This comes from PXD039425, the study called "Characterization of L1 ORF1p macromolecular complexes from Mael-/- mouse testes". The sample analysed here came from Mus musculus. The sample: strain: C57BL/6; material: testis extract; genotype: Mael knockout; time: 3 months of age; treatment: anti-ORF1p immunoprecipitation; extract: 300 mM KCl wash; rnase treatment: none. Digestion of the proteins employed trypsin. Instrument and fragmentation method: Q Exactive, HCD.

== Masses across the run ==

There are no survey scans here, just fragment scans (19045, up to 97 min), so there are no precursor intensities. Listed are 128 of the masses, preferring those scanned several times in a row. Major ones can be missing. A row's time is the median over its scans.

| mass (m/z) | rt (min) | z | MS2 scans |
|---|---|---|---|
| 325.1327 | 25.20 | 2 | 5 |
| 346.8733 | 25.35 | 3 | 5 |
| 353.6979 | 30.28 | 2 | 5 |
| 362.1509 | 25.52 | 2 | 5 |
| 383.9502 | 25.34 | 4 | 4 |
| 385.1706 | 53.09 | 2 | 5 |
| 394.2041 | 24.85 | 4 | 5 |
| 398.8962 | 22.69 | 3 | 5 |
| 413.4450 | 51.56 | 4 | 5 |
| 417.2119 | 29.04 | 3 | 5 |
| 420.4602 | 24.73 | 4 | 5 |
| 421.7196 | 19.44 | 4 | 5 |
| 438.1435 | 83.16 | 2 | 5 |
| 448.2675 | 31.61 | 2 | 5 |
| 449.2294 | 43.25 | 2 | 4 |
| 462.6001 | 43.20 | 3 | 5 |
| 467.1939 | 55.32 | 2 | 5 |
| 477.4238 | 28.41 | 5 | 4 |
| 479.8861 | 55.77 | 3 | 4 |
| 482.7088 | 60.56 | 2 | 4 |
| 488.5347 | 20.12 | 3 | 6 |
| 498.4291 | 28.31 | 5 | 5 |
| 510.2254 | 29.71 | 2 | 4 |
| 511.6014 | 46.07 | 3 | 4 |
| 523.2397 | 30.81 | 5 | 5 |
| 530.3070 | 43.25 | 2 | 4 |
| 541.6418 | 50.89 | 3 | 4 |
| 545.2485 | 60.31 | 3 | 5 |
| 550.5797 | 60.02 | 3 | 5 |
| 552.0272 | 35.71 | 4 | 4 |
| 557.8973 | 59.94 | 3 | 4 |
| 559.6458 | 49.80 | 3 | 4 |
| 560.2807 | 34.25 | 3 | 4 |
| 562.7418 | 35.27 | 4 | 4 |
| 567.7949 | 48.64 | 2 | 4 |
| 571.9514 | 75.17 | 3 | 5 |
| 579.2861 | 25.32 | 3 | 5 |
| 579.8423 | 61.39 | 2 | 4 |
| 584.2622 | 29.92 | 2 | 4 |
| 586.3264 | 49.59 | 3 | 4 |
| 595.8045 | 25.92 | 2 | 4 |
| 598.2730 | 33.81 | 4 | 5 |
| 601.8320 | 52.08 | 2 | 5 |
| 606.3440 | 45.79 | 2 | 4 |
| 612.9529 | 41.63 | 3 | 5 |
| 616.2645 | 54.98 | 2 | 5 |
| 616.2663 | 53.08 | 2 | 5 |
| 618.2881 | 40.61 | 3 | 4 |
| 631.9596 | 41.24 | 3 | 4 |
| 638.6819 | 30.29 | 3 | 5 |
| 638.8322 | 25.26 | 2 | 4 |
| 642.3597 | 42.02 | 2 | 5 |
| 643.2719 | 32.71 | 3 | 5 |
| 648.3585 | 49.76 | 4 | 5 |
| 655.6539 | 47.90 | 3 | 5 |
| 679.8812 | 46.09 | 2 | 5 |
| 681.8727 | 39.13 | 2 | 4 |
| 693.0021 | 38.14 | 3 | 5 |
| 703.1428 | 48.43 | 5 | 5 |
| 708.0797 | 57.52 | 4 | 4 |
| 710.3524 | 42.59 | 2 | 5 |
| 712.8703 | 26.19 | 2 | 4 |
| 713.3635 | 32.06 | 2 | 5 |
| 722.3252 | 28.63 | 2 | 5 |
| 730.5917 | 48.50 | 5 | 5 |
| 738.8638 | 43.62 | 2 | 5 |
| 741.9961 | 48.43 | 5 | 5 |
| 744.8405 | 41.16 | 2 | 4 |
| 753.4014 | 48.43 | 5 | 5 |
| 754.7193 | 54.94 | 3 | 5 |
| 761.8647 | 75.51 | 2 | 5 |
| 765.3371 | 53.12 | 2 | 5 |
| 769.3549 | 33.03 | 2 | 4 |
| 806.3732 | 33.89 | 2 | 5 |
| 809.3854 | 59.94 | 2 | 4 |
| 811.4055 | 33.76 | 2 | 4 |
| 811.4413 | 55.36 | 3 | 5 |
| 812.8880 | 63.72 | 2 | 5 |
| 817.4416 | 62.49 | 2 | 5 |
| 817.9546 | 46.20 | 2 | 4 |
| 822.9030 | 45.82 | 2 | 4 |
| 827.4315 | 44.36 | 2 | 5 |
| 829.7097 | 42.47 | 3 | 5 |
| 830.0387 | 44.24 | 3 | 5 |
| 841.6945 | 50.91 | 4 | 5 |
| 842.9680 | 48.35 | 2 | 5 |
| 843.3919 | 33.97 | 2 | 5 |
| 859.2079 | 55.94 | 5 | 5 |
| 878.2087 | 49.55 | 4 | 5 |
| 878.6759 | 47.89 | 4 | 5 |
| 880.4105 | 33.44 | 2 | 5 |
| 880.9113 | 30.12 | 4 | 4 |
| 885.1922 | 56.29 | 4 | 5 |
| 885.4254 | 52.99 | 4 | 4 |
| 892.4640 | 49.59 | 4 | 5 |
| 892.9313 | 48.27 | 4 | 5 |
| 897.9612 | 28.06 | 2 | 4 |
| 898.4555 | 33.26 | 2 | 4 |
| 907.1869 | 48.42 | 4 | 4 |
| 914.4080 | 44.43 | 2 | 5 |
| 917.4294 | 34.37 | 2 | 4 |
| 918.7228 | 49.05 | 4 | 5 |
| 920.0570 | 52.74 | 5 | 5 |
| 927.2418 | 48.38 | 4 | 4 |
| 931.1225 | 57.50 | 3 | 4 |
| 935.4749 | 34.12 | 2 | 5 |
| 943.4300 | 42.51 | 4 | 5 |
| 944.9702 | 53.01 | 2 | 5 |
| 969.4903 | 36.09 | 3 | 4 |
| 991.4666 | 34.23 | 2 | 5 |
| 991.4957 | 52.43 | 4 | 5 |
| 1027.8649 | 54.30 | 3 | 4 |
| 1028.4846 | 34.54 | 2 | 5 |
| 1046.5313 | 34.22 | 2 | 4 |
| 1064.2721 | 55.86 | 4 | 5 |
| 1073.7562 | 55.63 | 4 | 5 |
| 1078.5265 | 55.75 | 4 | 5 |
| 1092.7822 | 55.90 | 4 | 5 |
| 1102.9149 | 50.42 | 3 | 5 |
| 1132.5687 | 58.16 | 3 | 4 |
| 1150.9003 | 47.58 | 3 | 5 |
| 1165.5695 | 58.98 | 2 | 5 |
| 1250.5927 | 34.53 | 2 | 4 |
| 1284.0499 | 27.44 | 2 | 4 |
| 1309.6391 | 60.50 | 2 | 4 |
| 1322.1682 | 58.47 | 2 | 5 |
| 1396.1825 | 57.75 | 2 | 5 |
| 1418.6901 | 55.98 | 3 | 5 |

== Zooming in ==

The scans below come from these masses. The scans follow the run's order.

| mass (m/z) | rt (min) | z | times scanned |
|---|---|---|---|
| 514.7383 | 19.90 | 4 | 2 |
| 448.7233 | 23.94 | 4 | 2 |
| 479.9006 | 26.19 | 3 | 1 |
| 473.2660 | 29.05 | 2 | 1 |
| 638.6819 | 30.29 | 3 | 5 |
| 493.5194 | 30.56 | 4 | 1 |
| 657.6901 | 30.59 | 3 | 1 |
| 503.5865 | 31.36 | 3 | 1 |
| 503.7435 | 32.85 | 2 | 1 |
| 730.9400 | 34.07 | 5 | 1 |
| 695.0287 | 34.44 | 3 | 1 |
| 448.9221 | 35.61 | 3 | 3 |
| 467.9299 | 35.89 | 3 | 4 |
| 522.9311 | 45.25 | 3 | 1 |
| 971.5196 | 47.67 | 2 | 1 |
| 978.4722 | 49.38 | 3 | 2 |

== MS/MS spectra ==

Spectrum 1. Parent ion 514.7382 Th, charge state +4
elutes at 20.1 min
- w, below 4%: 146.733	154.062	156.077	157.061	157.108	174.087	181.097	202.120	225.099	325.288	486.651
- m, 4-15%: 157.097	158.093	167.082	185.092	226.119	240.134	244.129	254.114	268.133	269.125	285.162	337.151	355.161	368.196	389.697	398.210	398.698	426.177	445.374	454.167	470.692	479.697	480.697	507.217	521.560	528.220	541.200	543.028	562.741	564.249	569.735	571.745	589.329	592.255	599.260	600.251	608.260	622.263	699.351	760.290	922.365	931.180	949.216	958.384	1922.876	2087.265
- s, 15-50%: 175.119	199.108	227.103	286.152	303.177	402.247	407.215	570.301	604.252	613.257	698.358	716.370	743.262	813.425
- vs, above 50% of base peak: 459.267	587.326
Annotation:
ion	m/z
y1	175.119
y2	303.177
y3	402.247
y4	459.267
y5	587.326
y6	716.370
y7	813.425
y7(2+)	407.215
b4	454.167
b5	541.200
b7	743.262
b9	958.384
b9(2+)	479.697
b10(2+)	528.220
b11(2+)	571.745
b12(2+)	622.263
y1-18	157.108
y1-17	158.093
y2-17	286.152
y5-17	570.301
y6-18	698.358
y6-17	699.351
y7-18(2+)	398.210
y7-17(2+)	398.698
b9-18(2+)	470.692
b11-18(2+)	562.741
b12-18(2+)	613.257
a2	174.087
a4	426.177
internal-GV	157.097
internal-SP-18	167.082
internal-TP-18	181.097
internal-SP	185.092
internal-TP	199.108
internal-HS	225.099
internal-PE	227.103
internal-DK	244.129
internal-PEQ-18	337.151
internal-PEQ	355.161
Putative IDs:
1. [+57.0215]-GSDHSSDKSPSTPEQGVQR - 0.75

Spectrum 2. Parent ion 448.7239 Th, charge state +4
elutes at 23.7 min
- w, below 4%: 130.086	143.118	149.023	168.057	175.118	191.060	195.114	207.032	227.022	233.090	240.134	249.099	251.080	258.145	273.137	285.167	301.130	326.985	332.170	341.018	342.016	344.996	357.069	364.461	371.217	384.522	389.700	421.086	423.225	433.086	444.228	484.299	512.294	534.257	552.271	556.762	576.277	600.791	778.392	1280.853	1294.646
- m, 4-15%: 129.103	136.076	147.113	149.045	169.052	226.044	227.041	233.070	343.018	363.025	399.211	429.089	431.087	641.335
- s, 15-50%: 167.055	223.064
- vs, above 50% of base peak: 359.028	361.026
Annotation:
ion	m/z
y1	147.113
y3	423.225
y4	552.271
y9(2+)	576.277
y9(3+)	384.522
b2	285.167
b3	399.211
b4	512.294
b5	641.335
b6	778.392
b6(2+)	389.700
b9(2+)	556.762
y1-18	129.103
y1-17	130.086
y2-18	258.145
y4-18	534.257
y5-17(2+)	332.170
a3	371.217
a4	484.299
parent-18(4+)	444.228
Imm-Y	136.076
Putative IDs:
1. RQNLEHYNGKEFEK - 0.90

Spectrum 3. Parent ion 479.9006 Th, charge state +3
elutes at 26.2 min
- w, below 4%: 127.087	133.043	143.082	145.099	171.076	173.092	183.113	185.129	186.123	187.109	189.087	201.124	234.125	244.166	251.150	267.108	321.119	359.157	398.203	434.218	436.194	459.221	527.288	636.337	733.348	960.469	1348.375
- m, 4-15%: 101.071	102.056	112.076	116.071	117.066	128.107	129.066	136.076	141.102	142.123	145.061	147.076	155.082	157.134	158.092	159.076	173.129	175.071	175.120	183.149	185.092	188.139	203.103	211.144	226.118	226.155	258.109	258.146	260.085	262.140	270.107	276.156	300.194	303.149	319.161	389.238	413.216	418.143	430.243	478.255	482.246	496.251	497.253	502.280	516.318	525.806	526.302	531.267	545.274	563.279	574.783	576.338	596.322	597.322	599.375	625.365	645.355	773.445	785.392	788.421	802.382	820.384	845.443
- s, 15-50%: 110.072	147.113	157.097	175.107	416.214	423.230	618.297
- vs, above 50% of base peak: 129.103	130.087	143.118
Annotation:
ion	m/z
y1	147.113
y2	262.140
y3	319.161
y4	416.214
y5	563.279
y7	788.421
y8	845.443
y8(2+)	423.230
y9	960.469
y10(2+)	531.267
y11(2+)	574.783
y12(2+)	618.297
b2	203.103
y1-18	129.103
y1-17	130.087
y4-18	398.203
y5-18	545.274
b2-18	185.092
b4-18	359.157
a2	175.107
internal-DGP	270.107
internal-GPKF	430.243
Putative IDs:
1. TTSSTDGPKFPGDK - 0.99

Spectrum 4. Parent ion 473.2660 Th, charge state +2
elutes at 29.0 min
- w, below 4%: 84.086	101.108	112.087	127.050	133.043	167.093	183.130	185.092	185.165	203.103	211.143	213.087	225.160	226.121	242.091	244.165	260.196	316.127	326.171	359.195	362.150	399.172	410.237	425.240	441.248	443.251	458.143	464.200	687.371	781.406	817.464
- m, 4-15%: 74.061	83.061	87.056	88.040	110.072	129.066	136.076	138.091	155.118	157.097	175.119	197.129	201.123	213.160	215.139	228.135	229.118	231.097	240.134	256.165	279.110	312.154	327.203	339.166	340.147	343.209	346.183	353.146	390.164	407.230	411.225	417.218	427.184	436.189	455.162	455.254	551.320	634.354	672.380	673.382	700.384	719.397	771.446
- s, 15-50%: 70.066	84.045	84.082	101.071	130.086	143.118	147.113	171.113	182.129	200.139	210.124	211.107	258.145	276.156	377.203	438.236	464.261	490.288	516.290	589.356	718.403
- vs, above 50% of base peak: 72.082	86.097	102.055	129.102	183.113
Annotation:
ion	m/z
y1	147.113
y2	276.156
y3	377.203
y4	490.288
y5	589.356
y6	718.403
y7	817.464
b2	228.135
y1-18	129.102
y1-17	130.086
y2-18	258.145
y3-18	359.195
y6-18	700.384
b2-18	210.124
b2-17	211.107
b3-18	339.166
b3-17	340.147
b4-18	438.236
b5-18	551.320
b7-18	781.406
a1	101.071
a2	200.139
parent-18(2+)	464.261
internal-VL-28	185.165
internal-LT-18	197.129
internal-VE-28	201.123
internal-TE-28	203.103
internal-TE-18	213.087
internal-VL	213.160
internal-LT	215.139
internal-VE	229.118
internal-TE	231.097
internal-EVLT	443.251
Imm-V	72.082
Imm-T	74.061
Imm-E-18	84.045
Imm-K-17	84.082
Imm-L/I	86.097
Imm-K	101.108
Imm-E	102.055
Putative IDs:
1. QVEVLTEK - 0.99

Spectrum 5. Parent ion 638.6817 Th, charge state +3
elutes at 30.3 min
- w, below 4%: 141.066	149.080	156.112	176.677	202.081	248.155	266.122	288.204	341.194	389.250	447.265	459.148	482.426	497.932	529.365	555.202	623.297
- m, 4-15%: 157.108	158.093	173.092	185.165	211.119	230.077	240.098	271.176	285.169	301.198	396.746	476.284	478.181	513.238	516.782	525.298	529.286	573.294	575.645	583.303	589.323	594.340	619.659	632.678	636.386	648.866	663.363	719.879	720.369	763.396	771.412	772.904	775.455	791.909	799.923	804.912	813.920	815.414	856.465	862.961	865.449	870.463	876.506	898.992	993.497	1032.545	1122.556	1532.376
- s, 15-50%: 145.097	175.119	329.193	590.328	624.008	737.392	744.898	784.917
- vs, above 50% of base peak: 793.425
Annotation:
ion	m/z
y1	175.119
y2	288.204
y3	389.250
y4	476.284
y5	590.328
y6	737.392
y7	865.449
y8	993.497
y9	1122.556
y12(2+)	744.898
y13(2+)	793.425
y13(3+)	529.286
b2	173.092
b3	329.193
b6	636.386
b7(2+)	396.746
b9(2+)	525.298
b10(2+)	589.323
b12(2+)	719.879
b13(2+)	763.396
b14(2+)	813.920
b15(2+)	870.463
y1-18	157.108
y1-17	158.093
y2-17	271.176
y5-17	573.294
y6-17	720.369
y13-17(2+)	784.917
y14-17(2+)	862.961
b7-17	775.455
b9-17	1032.545
b9-17(2+)	516.782
b14-18(2+)	804.912
a2	145.097
a3	301.198
parent-18(3+)	632.678
internal-NS	202.081
Putative IDs:
1. TARPPLREQQFNSTIR - 0.99

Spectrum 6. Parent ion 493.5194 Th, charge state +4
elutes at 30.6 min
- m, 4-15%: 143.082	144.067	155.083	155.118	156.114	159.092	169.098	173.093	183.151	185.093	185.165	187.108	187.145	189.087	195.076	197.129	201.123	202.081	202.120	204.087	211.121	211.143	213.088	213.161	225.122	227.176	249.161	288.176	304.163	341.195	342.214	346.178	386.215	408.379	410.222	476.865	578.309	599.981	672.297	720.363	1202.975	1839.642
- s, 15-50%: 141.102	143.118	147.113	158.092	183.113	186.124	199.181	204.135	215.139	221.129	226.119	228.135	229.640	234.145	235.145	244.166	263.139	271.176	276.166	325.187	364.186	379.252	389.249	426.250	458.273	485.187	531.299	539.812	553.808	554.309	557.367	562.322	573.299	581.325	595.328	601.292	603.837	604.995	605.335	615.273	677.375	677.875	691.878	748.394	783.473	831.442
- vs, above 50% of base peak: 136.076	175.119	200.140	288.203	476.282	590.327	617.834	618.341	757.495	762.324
Compared with scan 5, the neutral mass is about 57.03 Da heavier. Recurring here: scan 5's y1, y2, y3, y4 and y5. Moved by the same mass, divided by the ion's charge: that scan's b3 to 386.215, b9(2+) to 553.808, b10(2+) to 617.834, b12(2+) to 748.394.
Annotation:
ion	m/z
y1	175.119
y2	288.203
y3	389.249
y4	476.282
y5	590.327
y14(3+)	581.325
y15(3+)	604.995
b3	386.215
b9(2+)	553.808
b10(2+)	617.834
b12(2+)	748.394
y1-17	158.092
y2-17	271.176
y3-18(2+)	186.124
y4-18	458.273
y4-18(2+)	229.640
y5-17	573.299
y6-17	720.363
a2	202.120
b9(2+)+i	554.309
b10(2+)+i	618.341
Putative IDs:
1. [+57.0215]-TARPPLREQQFNSTIR - 0.70

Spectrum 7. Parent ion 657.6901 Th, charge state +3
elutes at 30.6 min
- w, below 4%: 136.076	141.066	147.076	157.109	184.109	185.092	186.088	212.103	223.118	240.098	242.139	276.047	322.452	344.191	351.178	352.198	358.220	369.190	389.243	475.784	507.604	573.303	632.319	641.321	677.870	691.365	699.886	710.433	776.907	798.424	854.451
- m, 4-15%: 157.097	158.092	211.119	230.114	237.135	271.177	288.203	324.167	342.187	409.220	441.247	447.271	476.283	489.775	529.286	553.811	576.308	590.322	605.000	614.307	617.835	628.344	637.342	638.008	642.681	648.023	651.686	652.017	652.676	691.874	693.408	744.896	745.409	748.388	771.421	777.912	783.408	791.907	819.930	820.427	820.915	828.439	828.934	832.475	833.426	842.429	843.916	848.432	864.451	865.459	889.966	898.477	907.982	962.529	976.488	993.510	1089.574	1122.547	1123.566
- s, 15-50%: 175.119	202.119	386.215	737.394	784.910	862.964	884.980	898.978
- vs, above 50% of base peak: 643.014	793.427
Against scan 5, this peptide measures about 57.03 Da heavier. Recurring here: scan 5's y5, y6, y7, y8, y9, y12(2+), y13(2+) and y13(3+). Moved by the same mass, divided by the ion's charge: scan 5's b2 to 230.114, b3 to 386.215, b6 to 693.408, b9(2+) to 553.811, b10(2+) to 617.835.
Annotation:
ion	m/z
y1	175.119
y2	288.203
y3	389.243
y4	476.283
y5	590.322
y6	737.394
y7	865.459
y8	993.510
y9	1122.547
y12(2+)	744.896
y13(2+)	793.427
y13(3+)	529.286
y15(3+)	605.000
b2	230.114
b3	386.215
b4(2+)	242.139
b6	693.408
b8(2+)	489.775
b9(2+)	553.811
b10(2+)	617.835
b11(2+)	691.365
b12(2+)	748.388
b13(2+)	791.907
b14(2+)	842.429
b15(2+)	898.978
y1-18	157.109
y1-17	158.092
y2-17	271.177
y5-17	573.303
y7-17	848.432
y8-17	976.488
y13-17(2+)	784.910
y14-17(2+)	862.964
y15-17(2+)	898.477
b2-18	212.103
b3-17	369.190
b7-17	832.475
b9-17	1089.574
b13-17(2+)	783.408
b14-18(2+)	833.426
b15-18(2+)	889.966
a2	202.119
a3	358.220
parent-18(3+)	651.686
parent-17(3+)	652.017
Putative IDs:
1. [+57.0215]-TARPPLREQQFNSTIR - 0.70

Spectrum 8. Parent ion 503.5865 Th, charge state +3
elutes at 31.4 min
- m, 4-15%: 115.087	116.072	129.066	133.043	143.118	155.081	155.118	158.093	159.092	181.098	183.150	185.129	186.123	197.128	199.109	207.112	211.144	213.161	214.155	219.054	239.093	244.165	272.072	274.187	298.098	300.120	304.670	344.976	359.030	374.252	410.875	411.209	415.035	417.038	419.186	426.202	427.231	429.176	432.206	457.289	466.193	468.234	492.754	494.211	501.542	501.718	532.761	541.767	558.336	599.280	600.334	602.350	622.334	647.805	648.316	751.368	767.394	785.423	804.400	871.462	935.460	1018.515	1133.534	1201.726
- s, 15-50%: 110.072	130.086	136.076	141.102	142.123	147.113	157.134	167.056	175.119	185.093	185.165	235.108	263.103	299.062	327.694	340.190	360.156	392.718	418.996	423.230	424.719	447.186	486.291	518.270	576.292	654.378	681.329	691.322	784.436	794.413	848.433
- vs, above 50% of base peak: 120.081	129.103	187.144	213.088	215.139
Annotation:
ion	m/z
y1	175.119
y3	374.252
y5	622.334
y6	751.368
y7	848.433
y7(2+)	424.719
y8	935.460
y8(2+)	468.234
y9(2+)	541.767
y10(2+)	599.280
y11(2+)	647.805
y11(3+)	432.206
b2	215.139
y1-17	158.093
y4-64	457.289
y5-64	558.336
y7-64	784.436
y7-64(2+)	392.718
y8-64	871.462
y9-18(2+)	532.761
b2-18	197.128
a2	187.144
internal-PDF	360.156
internal-PDFS	447.186
Imm-F	120.081
Putative IDs:
1. ITPDFSPETM[+15.9949]KAR - 0.99

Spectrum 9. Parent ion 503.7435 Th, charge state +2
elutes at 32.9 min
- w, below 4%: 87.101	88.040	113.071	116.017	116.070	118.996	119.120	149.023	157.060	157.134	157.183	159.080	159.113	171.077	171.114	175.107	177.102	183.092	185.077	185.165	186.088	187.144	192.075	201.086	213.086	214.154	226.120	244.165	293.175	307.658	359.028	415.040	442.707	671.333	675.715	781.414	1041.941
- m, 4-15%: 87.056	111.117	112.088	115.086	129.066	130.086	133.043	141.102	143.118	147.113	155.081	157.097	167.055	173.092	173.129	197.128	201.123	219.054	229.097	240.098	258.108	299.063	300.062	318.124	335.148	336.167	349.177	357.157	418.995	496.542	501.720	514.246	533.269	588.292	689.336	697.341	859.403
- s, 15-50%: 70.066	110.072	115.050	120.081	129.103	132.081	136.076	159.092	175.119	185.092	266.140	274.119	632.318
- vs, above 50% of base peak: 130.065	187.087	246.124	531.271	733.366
Annotation:
ion	m/z
y1	175.119
y2	335.148
y4	531.271
y4(2+)	266.140
y5	632.318
y6	733.366
b2	274.119
y2-17	318.124
y4-17	514.246
y5-18(2+)	307.658
b3-18	357.157
a2	246.124
internal-PV	197.128
Imm-P	70.066
Imm-R-17	112.088
Imm-C(cam)	133.043
Imm-W	159.092
Putative IDs:
1. SWTTPVC[+57.0215]R - 0.95

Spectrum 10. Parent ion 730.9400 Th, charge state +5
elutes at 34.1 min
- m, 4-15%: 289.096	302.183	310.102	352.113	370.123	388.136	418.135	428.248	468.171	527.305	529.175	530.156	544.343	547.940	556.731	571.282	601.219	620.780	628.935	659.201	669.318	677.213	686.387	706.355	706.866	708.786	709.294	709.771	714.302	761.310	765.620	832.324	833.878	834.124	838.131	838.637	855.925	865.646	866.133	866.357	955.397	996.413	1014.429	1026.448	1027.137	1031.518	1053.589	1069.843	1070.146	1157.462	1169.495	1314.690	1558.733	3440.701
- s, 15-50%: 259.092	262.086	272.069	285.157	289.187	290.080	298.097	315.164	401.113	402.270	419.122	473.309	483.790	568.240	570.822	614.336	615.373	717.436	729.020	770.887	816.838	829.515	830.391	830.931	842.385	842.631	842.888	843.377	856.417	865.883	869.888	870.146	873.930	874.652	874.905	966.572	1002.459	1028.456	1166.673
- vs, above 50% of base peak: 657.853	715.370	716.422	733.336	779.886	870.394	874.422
Annotation:
ion	m/z
y3	289.187
y4	402.270
y5	473.309
y6	544.343
y7	615.373
y8	716.422
y9	829.515
y10	966.572
y10(2+)	483.790
y11	1053.589
y11(2+)	527.305
y12(2+)	570.822
y13(2+)	614.336
y14	1314.690
y14(2+)	657.853
y15(2+)	715.370
y16(2+)	779.886
y18(2+)	873.930
b3	285.157
b7	832.324
b18(2+)	996.413
y15-18(2+)	706.355
y15-17(2+)	706.866
y16-18(2+)	770.887
internal-SGVA	315.164
internal-EEE-18	370.123
internal-EEE	388.136
internal-C[+57.0215]EE-18	401.113
internal-C[+57.0215]EE	419.122
Putative IDs:
1. GVQC[+57.0215]EEEEEEKKDSGVASTEDSSSSHITAAALAAK - 0.99

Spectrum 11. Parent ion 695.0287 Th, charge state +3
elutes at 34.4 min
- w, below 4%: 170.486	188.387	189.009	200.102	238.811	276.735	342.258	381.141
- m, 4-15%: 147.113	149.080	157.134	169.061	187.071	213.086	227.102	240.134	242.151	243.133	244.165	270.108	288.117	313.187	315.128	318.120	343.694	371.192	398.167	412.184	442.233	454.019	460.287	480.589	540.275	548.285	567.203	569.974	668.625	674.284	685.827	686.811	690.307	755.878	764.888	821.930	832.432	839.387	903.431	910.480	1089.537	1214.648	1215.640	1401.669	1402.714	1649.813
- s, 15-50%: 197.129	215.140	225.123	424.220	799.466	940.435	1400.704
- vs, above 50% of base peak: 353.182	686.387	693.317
Annotation:
ion	m/z
y1	147.113
y4	460.287
y6	686.387
y6(2+)	343.694
y7	799.466
y11	1214.648
y13	1400.704
y14(2+)	764.888
b2	243.133
b3	371.192
b4	442.233
y14-18(2+)	755.878
b2-18	225.123
b3-18	353.182
b4-18	424.220
a2	215.140
internal-GE-18	169.061
internal-GE	187.071
internal-QA	200.102
internal-PE	227.102
internal-LQ	242.151
internal-GET-18	270.108
internal-GET	288.117
internal-LQA	313.187
internal-QGE	315.128
internal-PEGQ	412.184
internal-PEGQK	540.275
Putative IDs:
1. ELQALQGEGETQLPEGQKK - 0.99

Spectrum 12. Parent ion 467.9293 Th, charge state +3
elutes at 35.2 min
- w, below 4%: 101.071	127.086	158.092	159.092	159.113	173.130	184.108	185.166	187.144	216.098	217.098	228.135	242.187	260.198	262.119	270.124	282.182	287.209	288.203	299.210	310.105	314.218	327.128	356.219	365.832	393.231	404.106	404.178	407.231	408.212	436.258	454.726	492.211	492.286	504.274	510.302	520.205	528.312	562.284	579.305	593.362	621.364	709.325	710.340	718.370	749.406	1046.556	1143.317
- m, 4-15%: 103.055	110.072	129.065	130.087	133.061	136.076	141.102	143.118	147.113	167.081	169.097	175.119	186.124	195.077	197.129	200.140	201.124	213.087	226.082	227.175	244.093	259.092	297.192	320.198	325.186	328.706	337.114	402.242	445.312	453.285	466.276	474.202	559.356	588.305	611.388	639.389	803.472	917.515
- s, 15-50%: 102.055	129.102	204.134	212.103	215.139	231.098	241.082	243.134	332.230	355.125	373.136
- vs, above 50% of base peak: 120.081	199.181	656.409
Annotation:
ion	m/z
y1	147.113
y2	332.230
y3	445.312
y4	559.356
y5	656.409
y5(2+)	328.706
y6	803.472
y6(2+)	402.242
y7	917.515
y8	1046.556
y9(2+)	588.305
b2	227.175
b3	356.219
y1-18	129.102
y1-17	130.087
y2-18	314.218
y5-17	639.389
y5-17(2+)	320.198
y9-18(2+)	579.305
a2	199.181
internal-PN-28	184.108
internal-NI-28	200.140
internal-PN	212.103
internal-IE-28	215.139
internal-EN-28	216.098
internal-EN-18	226.082
internal-NI	228.135
internal-EE-28	231.098
internal-EE-18	241.082
internal-IE	243.134
internal-EN	244.093
internal-EE	259.092
internal-NF	262.119
internal-IK[+57.0215]	299.210
internal-PNI	325.186
internal-EEN-18	355.125
internal-EEN	373.136
internal-PNIK[+57.0215]	510.302
internal-EENF	520.205
Imm-E	102.055
Imm-F	120.081
Putative IDs:
1. IIEENFPNIK[+57.0215]K - 0.60
2. IIEENFPNLK[+57.0215]K - 0.15

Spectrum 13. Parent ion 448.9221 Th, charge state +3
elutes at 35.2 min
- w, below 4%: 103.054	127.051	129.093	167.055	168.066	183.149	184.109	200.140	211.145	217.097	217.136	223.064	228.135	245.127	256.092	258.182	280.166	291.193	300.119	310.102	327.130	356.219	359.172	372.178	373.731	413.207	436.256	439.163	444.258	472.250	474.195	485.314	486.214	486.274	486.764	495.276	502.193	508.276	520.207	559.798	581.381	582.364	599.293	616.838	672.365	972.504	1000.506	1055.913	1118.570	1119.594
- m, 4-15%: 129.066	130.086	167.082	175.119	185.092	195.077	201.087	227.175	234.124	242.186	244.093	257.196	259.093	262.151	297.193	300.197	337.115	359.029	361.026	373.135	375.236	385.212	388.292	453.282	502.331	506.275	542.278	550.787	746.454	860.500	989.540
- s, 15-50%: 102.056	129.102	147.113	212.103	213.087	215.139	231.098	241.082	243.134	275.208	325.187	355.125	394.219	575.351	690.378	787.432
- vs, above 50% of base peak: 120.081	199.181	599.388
Annotation:
ion	m/z
y1	147.113
y2	275.208
y3	388.292
y4	502.331
y5	599.388
y5(2+)	300.197
y6	746.454
y6(2+)	373.731
y7	860.500
y8	989.540
y8(2+)	495.276
y9(2+)	559.798
b2	227.175
b3	356.219
y1-18	129.102
y1-17	130.086
y2-18	257.196
y2-17	258.182
y5-17	582.364
y8-18(2+)	486.274
y8-17(2+)	486.764
y9-18(2+)	550.787
a2	199.181
internal-PNI	325.187
internal-EEN-18	355.125
internal-NFP	359.172
internal-IEE	372.178
internal-EEN	373.135
internal-PNIK	453.282
internal-EENF	520.207
Imm-E	102.056
Imm-F	120.081
Putative IDs:
1. IIEENFPNIKK - 0.50
2. IIEENFPNLKK - 0.50

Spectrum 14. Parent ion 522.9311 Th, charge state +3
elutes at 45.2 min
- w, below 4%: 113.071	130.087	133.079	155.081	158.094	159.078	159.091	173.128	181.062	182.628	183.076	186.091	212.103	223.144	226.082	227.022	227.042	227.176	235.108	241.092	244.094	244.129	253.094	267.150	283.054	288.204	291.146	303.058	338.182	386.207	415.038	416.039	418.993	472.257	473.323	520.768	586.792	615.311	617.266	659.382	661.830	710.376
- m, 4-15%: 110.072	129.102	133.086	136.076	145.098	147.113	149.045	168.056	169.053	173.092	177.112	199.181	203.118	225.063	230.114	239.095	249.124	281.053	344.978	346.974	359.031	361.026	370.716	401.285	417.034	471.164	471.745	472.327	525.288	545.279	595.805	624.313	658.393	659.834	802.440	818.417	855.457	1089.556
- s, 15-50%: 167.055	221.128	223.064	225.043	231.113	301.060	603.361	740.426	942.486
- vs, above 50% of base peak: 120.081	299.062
Annotation:
ion	m/z
y2	288.204
y3	401.285
y4	472.327
y5	603.361
y6	740.426
y6(2+)	370.716
y7	855.457
y8	942.486
y8(2+)	471.745
y9	1089.556
y9(2+)	545.279
y10(2+)	595.805
y11(2+)	624.313
y12(2+)	659.834
b2	249.124
y1-17	158.094
y10-18(2+)	586.792
y11-18(2+)	615.311
b2-18	231.113
a2	221.128
internal-TAG-18	212.103
internal-TAG	230.114
internal-SDHM	471.164
Imm-H	110.072
Imm-F	120.081
Putative IDs:
1. FTAGTFSDHMALLR - 0.99

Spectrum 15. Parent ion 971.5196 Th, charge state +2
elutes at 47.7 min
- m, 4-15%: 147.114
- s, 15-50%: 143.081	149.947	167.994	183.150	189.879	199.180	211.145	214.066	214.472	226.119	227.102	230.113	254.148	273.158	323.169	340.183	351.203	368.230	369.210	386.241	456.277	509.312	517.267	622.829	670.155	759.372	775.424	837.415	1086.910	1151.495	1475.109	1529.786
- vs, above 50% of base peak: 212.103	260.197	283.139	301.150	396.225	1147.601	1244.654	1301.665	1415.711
Annotation:
ion	m/z
y1	147.114
y2	260.197
y7	775.424
y10	1147.601
y11	1244.654
y11(2+)	622.829
y12	1301.665
y13	1415.711
b2	143.081
b4	301.150
y9-17(2+)	517.267
b4-18	283.139
b5-18	396.225
b6-18	509.312
internal-AGT-18	212.103
internal-PQ	226.119
internal-PE	227.102
internal-AGT	230.113
internal-PPQ	323.169
Putative IDs:
1. AAGTLLNGPPQFSTTPEIK - 0.99

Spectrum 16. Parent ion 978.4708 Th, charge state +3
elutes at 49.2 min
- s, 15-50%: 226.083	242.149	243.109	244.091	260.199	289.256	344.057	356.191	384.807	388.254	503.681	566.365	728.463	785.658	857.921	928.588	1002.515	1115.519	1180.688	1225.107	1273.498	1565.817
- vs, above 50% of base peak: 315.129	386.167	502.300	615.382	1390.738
Annotation:
ion	m/z
y2	260.199
y3	388.254
y4	502.300
y5	615.382
y6	728.463
y8	928.588
y12	1390.738
y18(2+)	1002.515
y22(2+)	1225.107
b3	242.149
y20-17(2+)	1115.519
internal-NQ	243.109
internal-DQ	244.091
internal-ADQ	315.129
internal-LNQ	356.191
internal-ADQA	386.167
Putative IDs:
1. AVADQAMQDNSTHSSPDSYSLLLNQLK - 0.90

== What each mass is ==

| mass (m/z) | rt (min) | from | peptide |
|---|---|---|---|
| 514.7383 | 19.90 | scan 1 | [+57.0215]-GSDHSSDKSPSTPEQGVQR (uncertain) |
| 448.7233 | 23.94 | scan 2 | RQNLEHYNGKEFEK |
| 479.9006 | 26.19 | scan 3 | TTSSTDGPKFPGDK |
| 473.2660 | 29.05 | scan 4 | QVEVLTEK |
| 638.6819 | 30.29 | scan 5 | TARPPLREQQFNSTIR |
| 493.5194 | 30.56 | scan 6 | [+57.0215]-TARPPLREQQFNSTIR (uncertain) |
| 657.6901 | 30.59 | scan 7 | [+57.0215]-TARPPLREQQFNSTIR (uncertain) |
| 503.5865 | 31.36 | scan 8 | ITPDFSPETM[+15.9949]KAR |
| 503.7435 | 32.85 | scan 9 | SWTTPVC[+57.0215]R |
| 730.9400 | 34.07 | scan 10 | GVQC[+57.0215]EEEEEEKKDSGVASTEDSSSSHITAAALAAK |
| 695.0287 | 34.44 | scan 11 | ELQALQGEGETQLPEGQKK |
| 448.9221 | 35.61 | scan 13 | IIEENFPNIKK (I or L uncertain) |
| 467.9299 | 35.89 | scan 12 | IIEENFPNIK[+57.0215]K (uncertain) |
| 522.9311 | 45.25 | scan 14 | FTAGTFSDHMALLR |
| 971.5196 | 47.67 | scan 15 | AAGTLLNGPPQFSTTPEIK |
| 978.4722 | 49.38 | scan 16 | AVADQAMQDNSTHSSPDSYSLLLNQLK |